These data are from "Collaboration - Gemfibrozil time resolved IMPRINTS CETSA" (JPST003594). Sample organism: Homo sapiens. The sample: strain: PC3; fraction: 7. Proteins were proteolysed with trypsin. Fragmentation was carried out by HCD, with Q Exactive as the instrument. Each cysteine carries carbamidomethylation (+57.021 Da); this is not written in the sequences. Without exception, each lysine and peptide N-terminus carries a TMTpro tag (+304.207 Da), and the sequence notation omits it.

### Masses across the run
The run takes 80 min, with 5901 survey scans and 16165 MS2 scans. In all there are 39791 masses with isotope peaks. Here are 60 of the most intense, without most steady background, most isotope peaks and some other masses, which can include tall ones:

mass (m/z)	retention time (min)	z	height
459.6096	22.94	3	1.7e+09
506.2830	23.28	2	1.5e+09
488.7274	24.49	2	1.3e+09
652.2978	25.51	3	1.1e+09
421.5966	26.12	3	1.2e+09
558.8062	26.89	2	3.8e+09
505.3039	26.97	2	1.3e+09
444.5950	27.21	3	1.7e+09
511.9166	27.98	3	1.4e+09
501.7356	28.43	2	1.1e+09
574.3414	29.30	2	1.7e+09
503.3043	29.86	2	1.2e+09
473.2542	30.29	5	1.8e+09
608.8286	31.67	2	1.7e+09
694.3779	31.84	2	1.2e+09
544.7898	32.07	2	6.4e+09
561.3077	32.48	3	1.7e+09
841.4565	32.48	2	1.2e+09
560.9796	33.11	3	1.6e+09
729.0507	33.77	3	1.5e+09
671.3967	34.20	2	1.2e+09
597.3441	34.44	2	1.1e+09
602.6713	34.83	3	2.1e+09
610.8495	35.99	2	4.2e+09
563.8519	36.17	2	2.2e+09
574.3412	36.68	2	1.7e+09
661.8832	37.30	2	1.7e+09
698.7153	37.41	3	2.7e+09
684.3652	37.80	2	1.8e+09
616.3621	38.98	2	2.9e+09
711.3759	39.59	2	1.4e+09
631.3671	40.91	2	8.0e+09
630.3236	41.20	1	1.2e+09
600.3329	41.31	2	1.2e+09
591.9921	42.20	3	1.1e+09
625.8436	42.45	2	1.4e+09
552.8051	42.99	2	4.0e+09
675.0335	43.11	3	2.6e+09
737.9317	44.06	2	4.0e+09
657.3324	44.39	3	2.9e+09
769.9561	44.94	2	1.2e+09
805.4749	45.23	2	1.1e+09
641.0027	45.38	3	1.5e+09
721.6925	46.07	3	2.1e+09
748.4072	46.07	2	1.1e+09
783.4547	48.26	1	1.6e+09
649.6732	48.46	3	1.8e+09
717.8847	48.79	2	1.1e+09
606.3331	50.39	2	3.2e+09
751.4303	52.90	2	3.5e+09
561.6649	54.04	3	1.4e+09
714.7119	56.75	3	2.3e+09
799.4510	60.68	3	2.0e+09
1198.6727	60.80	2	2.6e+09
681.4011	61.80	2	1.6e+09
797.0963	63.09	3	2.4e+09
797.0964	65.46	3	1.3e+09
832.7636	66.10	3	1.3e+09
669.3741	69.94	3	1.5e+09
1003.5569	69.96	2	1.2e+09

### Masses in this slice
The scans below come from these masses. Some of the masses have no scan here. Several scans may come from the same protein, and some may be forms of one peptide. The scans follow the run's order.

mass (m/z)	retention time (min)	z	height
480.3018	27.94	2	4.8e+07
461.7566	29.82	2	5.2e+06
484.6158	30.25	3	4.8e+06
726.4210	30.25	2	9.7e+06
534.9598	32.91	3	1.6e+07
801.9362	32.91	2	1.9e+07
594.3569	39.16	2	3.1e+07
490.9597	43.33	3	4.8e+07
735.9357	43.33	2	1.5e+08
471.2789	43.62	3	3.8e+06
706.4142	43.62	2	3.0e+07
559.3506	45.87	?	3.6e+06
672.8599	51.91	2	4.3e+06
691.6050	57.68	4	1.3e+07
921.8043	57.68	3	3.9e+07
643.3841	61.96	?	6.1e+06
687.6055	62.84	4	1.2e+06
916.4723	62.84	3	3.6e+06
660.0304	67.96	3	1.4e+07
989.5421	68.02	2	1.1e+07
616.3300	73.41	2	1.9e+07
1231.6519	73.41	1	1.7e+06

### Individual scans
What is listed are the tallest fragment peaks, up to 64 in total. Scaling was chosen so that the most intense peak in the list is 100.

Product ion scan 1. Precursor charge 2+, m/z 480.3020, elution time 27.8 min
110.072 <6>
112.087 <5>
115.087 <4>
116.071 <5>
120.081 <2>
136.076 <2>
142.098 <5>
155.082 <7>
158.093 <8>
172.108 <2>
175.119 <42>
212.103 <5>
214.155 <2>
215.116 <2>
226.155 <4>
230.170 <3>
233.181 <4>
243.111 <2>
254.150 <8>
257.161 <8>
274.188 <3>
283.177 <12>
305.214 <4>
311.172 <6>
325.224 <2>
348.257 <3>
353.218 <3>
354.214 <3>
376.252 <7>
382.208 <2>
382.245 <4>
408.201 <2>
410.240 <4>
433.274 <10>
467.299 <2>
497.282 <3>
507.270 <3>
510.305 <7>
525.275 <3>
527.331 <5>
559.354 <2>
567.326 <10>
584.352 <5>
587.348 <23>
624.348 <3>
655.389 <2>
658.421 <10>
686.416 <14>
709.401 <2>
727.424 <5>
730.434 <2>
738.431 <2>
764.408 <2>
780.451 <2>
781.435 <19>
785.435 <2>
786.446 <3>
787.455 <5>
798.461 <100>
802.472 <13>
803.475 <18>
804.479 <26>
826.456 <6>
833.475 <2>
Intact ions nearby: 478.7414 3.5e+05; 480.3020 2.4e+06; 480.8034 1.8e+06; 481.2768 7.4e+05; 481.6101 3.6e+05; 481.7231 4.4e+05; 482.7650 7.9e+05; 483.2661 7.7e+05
Plausible peptides:
#1 AGPGVVR, 0.98
Peak labels: 175.12 [y1], 274.19 [y2], 527.33 [y5], 584.35 [y6], 376.25 [b1], 433.27 [b2], 587.35 [b4], 686.42 [b5], 158.09 [y1-NH3], 257.16 [y2-NH3], 510.31 [y5-NH3], 567.33 [y6-NH3], 348.26 [a1], 559.35 [a4], 658.42 [a5], 212.10 [int(GPG)], 254.15 [int(PGV)], 311.17 [int(GPGV)], 353.22 [int(PGVV)], 112.09 [Imm-R-NH3], 305.21 [tag ion]

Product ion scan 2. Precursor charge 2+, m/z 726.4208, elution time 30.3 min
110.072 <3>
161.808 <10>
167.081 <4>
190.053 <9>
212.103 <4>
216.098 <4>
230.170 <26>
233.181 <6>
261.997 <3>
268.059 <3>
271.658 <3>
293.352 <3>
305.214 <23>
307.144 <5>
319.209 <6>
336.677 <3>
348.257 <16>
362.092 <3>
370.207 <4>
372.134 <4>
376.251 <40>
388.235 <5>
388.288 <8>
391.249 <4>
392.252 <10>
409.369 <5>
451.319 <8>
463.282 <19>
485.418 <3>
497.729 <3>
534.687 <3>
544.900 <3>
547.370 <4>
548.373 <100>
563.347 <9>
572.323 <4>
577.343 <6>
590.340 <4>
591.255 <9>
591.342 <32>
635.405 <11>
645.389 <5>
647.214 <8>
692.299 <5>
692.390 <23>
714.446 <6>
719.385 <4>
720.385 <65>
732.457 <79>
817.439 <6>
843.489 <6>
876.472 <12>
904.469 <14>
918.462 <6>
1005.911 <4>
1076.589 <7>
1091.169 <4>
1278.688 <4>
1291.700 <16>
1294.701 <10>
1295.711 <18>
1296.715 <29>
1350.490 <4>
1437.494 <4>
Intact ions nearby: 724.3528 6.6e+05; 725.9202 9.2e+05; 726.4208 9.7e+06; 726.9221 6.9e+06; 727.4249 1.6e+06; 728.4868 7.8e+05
Plausible peptides:
#1 ASQEPSPK, 0.99
Peak labels: 451.32 [y1], 548.37 [y2], 635.41 [y3], 732.46 [y4], 1076.59 [y7], 376.25 [b1], 463.28 [b2], 591.34 [b3], 720.39 [b4], 817.44 [b5], 904.47 [b6], 714.45 [y4-H2O], 843.49 [y5-H2O], 348.26 [a1], 563.35 [a3], 692.39 [a4], 876.47 [a6], 216.10 [int(SQ)], 305.21 [tag ion]

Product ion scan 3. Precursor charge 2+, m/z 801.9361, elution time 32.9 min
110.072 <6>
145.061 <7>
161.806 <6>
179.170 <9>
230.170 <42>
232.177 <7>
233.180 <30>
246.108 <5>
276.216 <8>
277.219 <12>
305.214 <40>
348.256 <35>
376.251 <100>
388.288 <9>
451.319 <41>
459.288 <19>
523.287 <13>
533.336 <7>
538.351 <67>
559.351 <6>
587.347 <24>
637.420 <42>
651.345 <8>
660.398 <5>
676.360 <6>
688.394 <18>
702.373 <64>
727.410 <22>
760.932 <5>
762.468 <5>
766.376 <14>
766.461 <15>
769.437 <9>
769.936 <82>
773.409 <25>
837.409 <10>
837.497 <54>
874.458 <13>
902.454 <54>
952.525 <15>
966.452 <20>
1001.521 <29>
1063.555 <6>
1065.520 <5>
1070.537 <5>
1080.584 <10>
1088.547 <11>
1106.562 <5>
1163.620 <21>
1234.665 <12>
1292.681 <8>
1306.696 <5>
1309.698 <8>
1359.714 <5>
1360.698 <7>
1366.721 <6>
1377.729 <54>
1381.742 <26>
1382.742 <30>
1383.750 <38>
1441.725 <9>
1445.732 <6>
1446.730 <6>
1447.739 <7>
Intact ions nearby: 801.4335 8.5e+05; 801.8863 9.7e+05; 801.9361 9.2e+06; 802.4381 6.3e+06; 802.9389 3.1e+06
Plausible peptides:
#1 AM[Oxidation]QDAEVSK, 0.99
Peak labels: 451.32 [y1], 538.35 [y2], 637.42 [y3], 766.46 [y4], 837.50 [y5], 952.53 [y6], 1080.58 [y7], 376.25 [b1], 523.29 [b2], 651.35 [b3], 766.38 [b4], 837.41 [b5], 966.45 [b6], 1065.52 [b7], 1063.56 [y7-NH3], 1163.62 [y8-CH4SO], 459.29 [b2-CH4SO], 587.35 [b3-CH4SO], 702.37 [b4-CH4SO], 773.41 [b5-CH4SO], 902.45 [b6-CH4SO], 1001.52 [b7-CH4SO], 1088.55 [b8-CH4SO], 348.26 [a1], 769.94 [prec-CH4SO++], 305.21 [tag ion]

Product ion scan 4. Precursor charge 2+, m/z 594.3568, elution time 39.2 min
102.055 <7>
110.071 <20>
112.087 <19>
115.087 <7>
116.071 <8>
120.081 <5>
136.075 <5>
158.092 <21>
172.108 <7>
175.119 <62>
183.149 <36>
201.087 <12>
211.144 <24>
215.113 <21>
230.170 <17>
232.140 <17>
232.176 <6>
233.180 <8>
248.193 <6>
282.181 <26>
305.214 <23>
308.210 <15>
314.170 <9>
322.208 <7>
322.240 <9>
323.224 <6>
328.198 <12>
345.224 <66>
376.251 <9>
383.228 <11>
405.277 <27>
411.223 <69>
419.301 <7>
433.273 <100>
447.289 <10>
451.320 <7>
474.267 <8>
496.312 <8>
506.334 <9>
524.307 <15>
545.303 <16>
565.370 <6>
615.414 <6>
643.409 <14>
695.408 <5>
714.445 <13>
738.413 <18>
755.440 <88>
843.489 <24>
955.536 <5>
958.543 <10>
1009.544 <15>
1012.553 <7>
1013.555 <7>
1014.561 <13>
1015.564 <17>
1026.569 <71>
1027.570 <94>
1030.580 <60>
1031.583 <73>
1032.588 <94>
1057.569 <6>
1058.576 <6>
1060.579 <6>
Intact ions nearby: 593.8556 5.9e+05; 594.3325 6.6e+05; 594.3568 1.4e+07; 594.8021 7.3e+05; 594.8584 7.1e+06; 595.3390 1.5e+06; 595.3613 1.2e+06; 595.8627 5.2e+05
Plausible peptides:
#1 QPIAEIGR, 0.99
Peak labels: 175.12 [y1], 232.14 [y2], 345.22 [y3], 474.27 [y4], 545.30 [y5], 755.44 [y7], 433.27 [b1], 643.41 [b3], 714.45 [b4], 843.49 [b5], 158.09 [y1-NH3], 215.11 [y2-NH3], 328.20 [y3-NH3], 738.41 [y7-NH3], 405.28 [a1], 615.41 [a3], 282.18 [int(PIA)], 314.17 [int(IAE)], 411.22 [int(PIAE)], 524.31 [int(PIAEI)], 102.06 [Imm-E], 112.09 [Imm-R-NH3], 305.21 [tag ion]

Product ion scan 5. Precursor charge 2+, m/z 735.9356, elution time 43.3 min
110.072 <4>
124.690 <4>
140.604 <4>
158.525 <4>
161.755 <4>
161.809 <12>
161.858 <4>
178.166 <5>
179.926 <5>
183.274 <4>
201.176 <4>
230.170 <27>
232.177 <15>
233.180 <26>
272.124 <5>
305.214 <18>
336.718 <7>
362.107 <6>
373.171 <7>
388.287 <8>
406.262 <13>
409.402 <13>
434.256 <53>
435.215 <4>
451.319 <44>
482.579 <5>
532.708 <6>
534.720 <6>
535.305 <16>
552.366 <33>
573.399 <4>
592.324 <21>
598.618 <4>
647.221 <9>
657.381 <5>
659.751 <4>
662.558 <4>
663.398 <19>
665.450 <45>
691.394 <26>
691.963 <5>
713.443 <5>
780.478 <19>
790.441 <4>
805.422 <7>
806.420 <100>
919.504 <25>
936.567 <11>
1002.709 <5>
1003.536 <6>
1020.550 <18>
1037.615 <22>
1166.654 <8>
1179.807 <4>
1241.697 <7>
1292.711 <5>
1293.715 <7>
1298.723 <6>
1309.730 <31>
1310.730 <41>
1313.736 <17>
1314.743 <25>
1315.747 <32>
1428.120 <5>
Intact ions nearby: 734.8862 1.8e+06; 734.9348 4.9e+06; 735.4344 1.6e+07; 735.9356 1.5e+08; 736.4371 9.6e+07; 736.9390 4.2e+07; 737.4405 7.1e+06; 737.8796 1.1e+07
Plausible peptides:
#1 ETGVDLTK, 0.99
Peak labels: 451.32 [y1], 552.37 [y2], 665.45 [y3], 780.48 [y4], 936.57 [y6], 1037.62 [y7], 434.26 [b1], 535.31 [b2], 592.32 [b3], 691.39 [b4], 806.42 [b5], 919.50 [b6], 1020.55 [b7], 406.26 [a1], 663.40 [a4], 272.12 [int(GVD)], 373.17 [int(TGVD)], 305.21 [tag ion]

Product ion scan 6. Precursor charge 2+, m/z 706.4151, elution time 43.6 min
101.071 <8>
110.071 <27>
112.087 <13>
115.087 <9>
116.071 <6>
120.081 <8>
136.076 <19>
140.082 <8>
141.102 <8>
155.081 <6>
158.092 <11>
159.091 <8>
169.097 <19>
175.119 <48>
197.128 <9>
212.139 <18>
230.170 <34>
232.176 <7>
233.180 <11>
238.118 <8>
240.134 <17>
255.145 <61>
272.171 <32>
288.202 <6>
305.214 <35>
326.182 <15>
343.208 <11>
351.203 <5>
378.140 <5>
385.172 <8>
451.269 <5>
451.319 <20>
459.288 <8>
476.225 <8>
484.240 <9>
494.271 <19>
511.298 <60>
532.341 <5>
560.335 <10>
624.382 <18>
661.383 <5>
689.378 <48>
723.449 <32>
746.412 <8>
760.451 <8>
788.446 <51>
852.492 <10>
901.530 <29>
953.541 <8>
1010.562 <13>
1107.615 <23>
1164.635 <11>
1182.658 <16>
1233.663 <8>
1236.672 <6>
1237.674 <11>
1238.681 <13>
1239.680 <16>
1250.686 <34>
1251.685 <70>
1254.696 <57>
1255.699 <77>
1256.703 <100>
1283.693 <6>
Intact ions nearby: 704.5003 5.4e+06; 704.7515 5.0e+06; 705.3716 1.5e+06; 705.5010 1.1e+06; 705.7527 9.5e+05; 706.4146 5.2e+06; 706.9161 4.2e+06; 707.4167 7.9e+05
Plausible peptides:
#1 PGTEVIPAAPR, 0.99
Peak labels: 175.12 [y1], 272.17 [y2], 343.21 [y3], 511.30 [y5], 624.38 [y6], 723.45 [y7], 852.49 [y8], 953.54 [y9], 1010.56 [y10], 459.29 [b2], 560.34 [b3], 689.38 [b4], 788.45 [b5], 901.53 [b6], 158.09 [y1-NH3], 255.15 [y2-NH3], 326.18 [y3-NH3], 494.27 [y5-NH3], 532.34 [a3], 661.38 [a4], 760.45 [a5], 240.13 [int(PAA)], 112.09 [Imm-R-NH3], 305.21 [tag ion]

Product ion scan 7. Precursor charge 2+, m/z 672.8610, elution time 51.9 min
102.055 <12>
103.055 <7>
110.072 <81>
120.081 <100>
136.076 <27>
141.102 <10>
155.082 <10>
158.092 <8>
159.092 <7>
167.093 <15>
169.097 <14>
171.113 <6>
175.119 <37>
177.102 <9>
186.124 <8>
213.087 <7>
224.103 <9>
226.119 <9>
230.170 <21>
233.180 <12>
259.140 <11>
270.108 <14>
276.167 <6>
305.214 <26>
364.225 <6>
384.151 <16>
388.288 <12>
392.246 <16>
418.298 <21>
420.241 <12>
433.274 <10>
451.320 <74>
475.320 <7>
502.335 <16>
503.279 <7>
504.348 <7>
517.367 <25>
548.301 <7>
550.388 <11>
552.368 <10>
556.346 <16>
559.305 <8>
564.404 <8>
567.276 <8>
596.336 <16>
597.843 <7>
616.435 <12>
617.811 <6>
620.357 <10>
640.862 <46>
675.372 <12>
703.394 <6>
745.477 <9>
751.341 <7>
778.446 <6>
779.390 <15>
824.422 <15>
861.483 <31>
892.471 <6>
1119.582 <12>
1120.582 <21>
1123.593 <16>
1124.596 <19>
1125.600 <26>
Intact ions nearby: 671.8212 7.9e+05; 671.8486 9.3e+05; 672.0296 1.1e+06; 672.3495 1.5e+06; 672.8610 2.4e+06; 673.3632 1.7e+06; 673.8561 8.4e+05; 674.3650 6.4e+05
Plausible peptides:
#1 DM[Oxidation]FEILTR, 0.99
Peak labels: 175.12 [y1], 276.17 [y2], 502.34 [y4], 778.45 [y6], 420.24 [b1], 567.28 [b2], 158.09 [y1-NH3], 259.14 [y2-NH3], 861.48 [y7-CH4SO], 503.28 [b2-CH4SO], 779.39 [b4-CH4SO], 892.47 [b5-CH4SO], 392.25 [a1], 640.86 [prec-CH4SO++], 102.06 [Imm-E], 120.08 [Imm-F], 305.21 [tag ion]

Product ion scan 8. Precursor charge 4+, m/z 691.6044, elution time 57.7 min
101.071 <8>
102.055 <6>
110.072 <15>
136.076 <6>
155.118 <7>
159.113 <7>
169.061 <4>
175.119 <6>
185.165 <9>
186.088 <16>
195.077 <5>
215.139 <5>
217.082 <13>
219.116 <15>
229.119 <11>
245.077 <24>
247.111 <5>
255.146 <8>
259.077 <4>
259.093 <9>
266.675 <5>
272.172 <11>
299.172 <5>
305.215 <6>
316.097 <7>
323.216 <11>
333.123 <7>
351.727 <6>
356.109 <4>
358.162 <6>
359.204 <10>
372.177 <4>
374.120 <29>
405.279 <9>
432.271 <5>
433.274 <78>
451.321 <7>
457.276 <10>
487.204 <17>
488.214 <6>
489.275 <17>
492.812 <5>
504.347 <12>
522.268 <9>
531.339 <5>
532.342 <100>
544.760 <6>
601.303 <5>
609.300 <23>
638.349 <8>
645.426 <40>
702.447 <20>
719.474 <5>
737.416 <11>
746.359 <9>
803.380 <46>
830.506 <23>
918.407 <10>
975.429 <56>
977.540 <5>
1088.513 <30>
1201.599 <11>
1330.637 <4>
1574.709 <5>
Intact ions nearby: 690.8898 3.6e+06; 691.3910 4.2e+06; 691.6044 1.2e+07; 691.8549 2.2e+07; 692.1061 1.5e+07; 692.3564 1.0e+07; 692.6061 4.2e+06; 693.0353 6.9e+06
Plausible peptides:
#1 QVLGQM[Oxidation]VIDEELLGDGHSYSPR, 0.99
Peak labels: 175.12 [y1], 272.17 [y2], 359.20 [y3], 522.27 [y4], 609.30 [y5], 746.36 [y6], 803.38 [y7], 918.41 [y8], 975.43 [y9], 488.21 [y9++], 1088.51 [y10], 544.76 [y10++], 1201.60 [y11], 601.30 [y11++], 1330.64 [y12], 1574.71 [y14], 433.27 [b1], 532.34 [b2], 645.43 [b3], 702.45 [b4], 830.51 [b5], 977.54 [b6], 255.15 [y2-NH3], 405.28 [a1], 504.35 [a2], 186.09 [int(GQ)], 217.08 [int(DE-CO)], 219.12 [int(M[Oxidation]V-CO)], 229.12 [int(ID)], 245.08 [int(DE)], 247.11 [int(M[Oxidation]V)], 259.09 [int(EE)], 299.17 [int(LGQ)], 333.12 [int(GQM[Oxidation])], 356.11 [int(DEE-H2O)], 358.16 [int(IDE)], 372.18 [int(EEL)], 374.12 [int(DEE)], 487.20 [int(IDEE)], 101.07 [Imm-Q], 102.06 [Imm-E], 110.07 [Imm-H], 136.08 [Imm-Y], 305.22 [tag ion]

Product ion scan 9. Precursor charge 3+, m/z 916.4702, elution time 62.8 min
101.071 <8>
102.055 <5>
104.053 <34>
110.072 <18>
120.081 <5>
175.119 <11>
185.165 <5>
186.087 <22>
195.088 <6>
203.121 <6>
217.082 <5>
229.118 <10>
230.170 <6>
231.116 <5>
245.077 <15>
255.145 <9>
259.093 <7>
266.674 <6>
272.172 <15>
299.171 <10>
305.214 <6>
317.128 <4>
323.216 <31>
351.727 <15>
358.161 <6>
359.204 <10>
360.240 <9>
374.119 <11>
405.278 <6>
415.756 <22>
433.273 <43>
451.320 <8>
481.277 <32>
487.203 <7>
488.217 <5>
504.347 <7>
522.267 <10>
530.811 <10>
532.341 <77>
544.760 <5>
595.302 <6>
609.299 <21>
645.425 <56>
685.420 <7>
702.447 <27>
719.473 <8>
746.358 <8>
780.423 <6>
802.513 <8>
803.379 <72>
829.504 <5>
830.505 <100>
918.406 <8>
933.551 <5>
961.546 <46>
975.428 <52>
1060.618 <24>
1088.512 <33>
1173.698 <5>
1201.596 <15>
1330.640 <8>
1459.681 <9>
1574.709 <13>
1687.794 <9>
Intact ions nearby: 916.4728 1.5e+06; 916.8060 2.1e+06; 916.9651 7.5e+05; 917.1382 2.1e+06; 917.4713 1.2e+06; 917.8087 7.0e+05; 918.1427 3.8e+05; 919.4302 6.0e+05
Relative to scan 8, this peptide measures about 16.00 Da lighter. Recurring here: scan 8's y8, y9, y9++, y10, y10++, y11, y12 and y14. Moved by the same mass: scan 8's b6 to 961.55.
Plausible peptides:
#1 QVLGQMVIDEELLGDGHSYSPR, 0.99
Peak labels: 175.12 [y1], 272.17 [y2], 359.20 [y3], 522.27 [y4], 609.30 [y5], 746.36 [y6], 803.38 [y7], 918.41 [y8], 975.43 [y9], 488.22 [y9++], 1088.51 [y10], 544.76 [y10++], 1201.60 [y11], 1330.64 [y12], 1459.68 [y13], 1574.71 [y14], 1687.79 [y15], 433.27 [b1], 532.34 [b2], 645.43 [b3], 702.45 [b4], 830.51 [b5], 961.55 [b6], 1060.62 [b7], 1173.70 [b8], 255.15 [y2-NH3], 685.42 [b4-NH3], 405.28 [a1], 504.35 [a2], 802.51 [a5], 933.55 [a6], 186.09 [int(GQ)], 195.09 [int(GH)], 203.12 [int(MV-CO)], 217.08 [int(DE-CO)], 229.12 [int(ID)], 231.12 [int(MV)], 245.08 [int(DE)], 259.09 [int(EE)], 299.17 [int(LGQ)], 317.13 [int(GQM)], 358.16 [int(IDE)], 374.12 [int(DEE)], 487.20 [int(IDEE)], 101.07 [Imm-Q], 102.06 [Imm-E], 104.05 [Imm-M], 110.07 [Imm-H], 305.21 [tag ion]

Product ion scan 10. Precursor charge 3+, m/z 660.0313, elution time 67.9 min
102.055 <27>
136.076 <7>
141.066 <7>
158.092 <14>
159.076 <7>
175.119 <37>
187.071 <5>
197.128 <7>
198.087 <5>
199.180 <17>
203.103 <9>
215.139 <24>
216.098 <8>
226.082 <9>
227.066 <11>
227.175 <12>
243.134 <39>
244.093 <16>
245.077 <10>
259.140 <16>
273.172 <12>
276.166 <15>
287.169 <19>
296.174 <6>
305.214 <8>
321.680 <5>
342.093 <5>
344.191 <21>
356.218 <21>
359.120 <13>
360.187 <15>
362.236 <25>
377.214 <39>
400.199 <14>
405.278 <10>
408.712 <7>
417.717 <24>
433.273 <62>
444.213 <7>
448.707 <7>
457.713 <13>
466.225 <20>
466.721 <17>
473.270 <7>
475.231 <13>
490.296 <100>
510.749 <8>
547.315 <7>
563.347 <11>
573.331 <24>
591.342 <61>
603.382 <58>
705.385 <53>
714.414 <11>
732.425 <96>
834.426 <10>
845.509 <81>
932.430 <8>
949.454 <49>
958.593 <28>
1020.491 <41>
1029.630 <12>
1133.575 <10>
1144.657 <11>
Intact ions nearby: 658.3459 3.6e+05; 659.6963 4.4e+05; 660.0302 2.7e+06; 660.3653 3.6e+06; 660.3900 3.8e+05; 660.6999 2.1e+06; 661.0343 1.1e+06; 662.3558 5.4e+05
Plausible peptides:
#1 GAGTNEDALIEILTTR, 0.99
Peak labels: 175.12 [y1], 276.17 [y2], 377.21 [y3], 603.38 [y5], 732.43 [y6], 845.51 [y7], 958.59 [y8], 1029.63 [y9], 1144.66 [y10], 362.24 [b1], 433.27 [b2], 490.30 [b3], 591.34 [b4], 705.39 [b5], 834.43 [b6], 949.45 [b7], 1020.49 [b8], 1133.58 [b9], 158.09 [y1-NH3], 259.14 [y2-NH3], 360.19 [y3-NH3], 473.27 [y4-NH3], 714.41 [y6-H2O], 573.33 [b4-H2O], 932.43 [b7-NH3], 405.28 [a2], 563.35 [a4], 141.07 [int(GT-H2O)], 159.08 [int(GT)], 187.07 [int(DA)], 197.13 [int(LT-H2O)], 198.09 [int(TN-H2O)], 199.18 [int(LI-CO)], 203.10 [int(TT)], 215.14 [int(LT)], 216.10 [int(TN)], 226.08 [int(NE-H2O)], 227.07 [int(ED-H2O)], 227.18 [int(LI)], 243.13 [int(IE)], 244.09 [int(NE)], 245.08 [int(ED)], 356.22 [int(LIE)], 359.12 [int(NED)], 102.06 [Imm-E], 305.21 [tag ion]

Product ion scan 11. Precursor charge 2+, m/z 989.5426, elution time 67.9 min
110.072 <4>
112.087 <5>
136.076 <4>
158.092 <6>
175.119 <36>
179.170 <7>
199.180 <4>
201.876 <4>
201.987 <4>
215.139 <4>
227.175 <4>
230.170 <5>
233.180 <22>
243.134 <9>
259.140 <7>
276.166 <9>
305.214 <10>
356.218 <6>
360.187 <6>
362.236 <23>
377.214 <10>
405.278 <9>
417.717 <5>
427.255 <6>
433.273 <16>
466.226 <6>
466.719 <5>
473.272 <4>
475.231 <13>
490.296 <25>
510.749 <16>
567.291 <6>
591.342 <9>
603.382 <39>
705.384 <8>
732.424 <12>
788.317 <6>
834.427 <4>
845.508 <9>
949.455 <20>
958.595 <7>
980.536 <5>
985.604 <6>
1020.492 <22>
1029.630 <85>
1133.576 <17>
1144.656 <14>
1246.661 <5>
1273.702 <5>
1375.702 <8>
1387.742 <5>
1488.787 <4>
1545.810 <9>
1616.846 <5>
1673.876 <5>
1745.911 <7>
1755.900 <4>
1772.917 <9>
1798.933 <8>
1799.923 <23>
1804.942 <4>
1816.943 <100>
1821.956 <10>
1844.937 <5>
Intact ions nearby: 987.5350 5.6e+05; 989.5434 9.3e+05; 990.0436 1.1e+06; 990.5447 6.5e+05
The same neutral mass as scan 10, at another charge and at about the same time. Shared peaks include scan 10's y2, y3, y5, y6, y7, y8, y9 and y10.
Plausible peptides:
#1 GAGTNEDALIEILTTR, 0.99
Peak labels: 175.12 [y1], 276.17 [y2], 377.21 [y3], 603.38 [y5], 732.42 [y6], 845.51 [y7], 958.60 [y8], 1029.63 [y9], 1144.66 [y10], 1273.70 [y11], 1387.74 [y12], 1545.81 [y14], 1616.85 [y15], 362.24 [b1], 433.27 [b2], 490.30 [b3], 591.34 [b4], 705.38 [b5], 834.43 [b6], 949.46 [b7], 1020.49 [b8], 1133.58 [b9], 1246.66 [b10], 1375.70 [b11], 1488.79 [b12], 158.09 [y1-NH3], 259.14 [y2-NH3], 360.19 [y3-NH3], 473.27 [y4-NH3], 405.28 [a2], 980.54 [prec-H2O++], 199.18 [int(LI-CO)], 215.14 [int(LT)], 227.18 [int(LI)], 243.13 [int(IE)], 356.22 [int(LIE)], 427.26 [int(ALIE)], 112.09 [Imm-R-NH3], 305.21 [tag ion]

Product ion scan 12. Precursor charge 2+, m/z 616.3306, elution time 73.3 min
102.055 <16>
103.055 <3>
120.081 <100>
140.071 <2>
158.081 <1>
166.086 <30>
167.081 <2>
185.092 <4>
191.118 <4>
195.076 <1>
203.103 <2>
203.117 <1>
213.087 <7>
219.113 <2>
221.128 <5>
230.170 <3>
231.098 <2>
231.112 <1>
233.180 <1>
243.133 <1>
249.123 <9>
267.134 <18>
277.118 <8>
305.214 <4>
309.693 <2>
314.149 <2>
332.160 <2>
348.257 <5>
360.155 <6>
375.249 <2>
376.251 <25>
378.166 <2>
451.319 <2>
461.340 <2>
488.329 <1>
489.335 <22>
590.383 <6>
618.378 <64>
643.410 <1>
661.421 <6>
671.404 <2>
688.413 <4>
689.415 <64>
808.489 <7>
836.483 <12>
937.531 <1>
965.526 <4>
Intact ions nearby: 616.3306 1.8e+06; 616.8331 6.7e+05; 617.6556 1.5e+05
Plausible peptides:
#1 ALEAFETF, 0.99
Peak labels: 166.09 [y1], 267.13 [y2], 376.25 [b1], 489.34 [b2], 618.38 [b3], 689.42 [b4], 836.48 [b5], 965.53 [b6], 249.12 [y2-H2O], 378.17 [y3-H2O], 671.40 [b4-H2O], 348.26 [a1], 461.34 [a2], 590.38 [a3], 661.42 [a4], 808.49 [a5], 937.53 [a6], 191.12 [int(AF-CO)], 203.10 [int(ET-CO)], 213.09 [int(ET-H2O)], 219.11 [int(AF)], 231.10 [int(ET)], 243.13 [int(LE)], 277.12 [int(FE)], 102.06 [Imm-E], 120.08 [Imm-F], 305.21 [tag ion]

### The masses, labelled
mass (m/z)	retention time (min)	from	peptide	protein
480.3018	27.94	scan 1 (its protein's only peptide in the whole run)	AGPGVVR	MAPRE1 (rests on one peptide)
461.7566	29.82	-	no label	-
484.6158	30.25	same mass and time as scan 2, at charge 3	ASQEPSPK	FLYWCH2
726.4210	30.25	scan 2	ASQEPSPK	FLYWCH2
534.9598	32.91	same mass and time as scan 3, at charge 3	AM[Oxidation]QDAEVSK	HSPA9
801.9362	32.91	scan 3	AM[Oxidation]QDAEVSK	HSPA9
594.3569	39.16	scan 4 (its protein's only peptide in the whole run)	QPIAEIGR	NFS1 (rests on one peptide)
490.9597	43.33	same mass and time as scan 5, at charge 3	ETGVDLTK	HSPA9
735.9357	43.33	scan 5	ETGVDLTK	HSPA9
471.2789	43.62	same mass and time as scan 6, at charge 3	PGTEVIPAAPR	FLYWCH2
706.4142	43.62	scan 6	PGTEVIPAAPR	FLYWCH2
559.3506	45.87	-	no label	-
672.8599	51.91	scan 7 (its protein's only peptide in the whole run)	DM[Oxidation]FEILTR	MTM1 (rests on one peptide)
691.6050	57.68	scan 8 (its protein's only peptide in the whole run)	QVLGQM[Oxidation]VIDEELLGDGHSYSPR	PSMB4 (rests on one peptide)
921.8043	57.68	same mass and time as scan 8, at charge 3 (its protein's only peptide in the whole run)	QVLGQM[Oxidation]VIDEELLGDGHSYSPR	PSMB4 (rests on one peptide)
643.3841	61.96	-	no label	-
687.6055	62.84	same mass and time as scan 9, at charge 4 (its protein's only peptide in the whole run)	QVLGQMVIDEELLGDGHSYSPR	PSMB4 (rests on one peptide)
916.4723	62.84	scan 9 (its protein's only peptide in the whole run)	QVLGQMVIDEELLGDGHSYSPR	PSMB4 (rests on one peptide)
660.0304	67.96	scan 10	GAGTNEDALIEILTTR	ANXA3
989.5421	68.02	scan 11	GAGTNEDALIEILTTR	ANXA3
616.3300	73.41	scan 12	ALEAFETF	SORD
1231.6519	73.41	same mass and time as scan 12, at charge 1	ALEAFETF	SORD

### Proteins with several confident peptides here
- Scans 2 and 6: 2 peptides of FLYWCH family member 2 (FLYWCH2, Q96CP2). These scans cover residues 16-34 of its 140 residues.
- Scans 3 and 5: 2 peptides of Stress-70 protein, mitochondrial (HSPA9, P38646). These scans cover residues 293-300 and 369-377 of its 679 residues.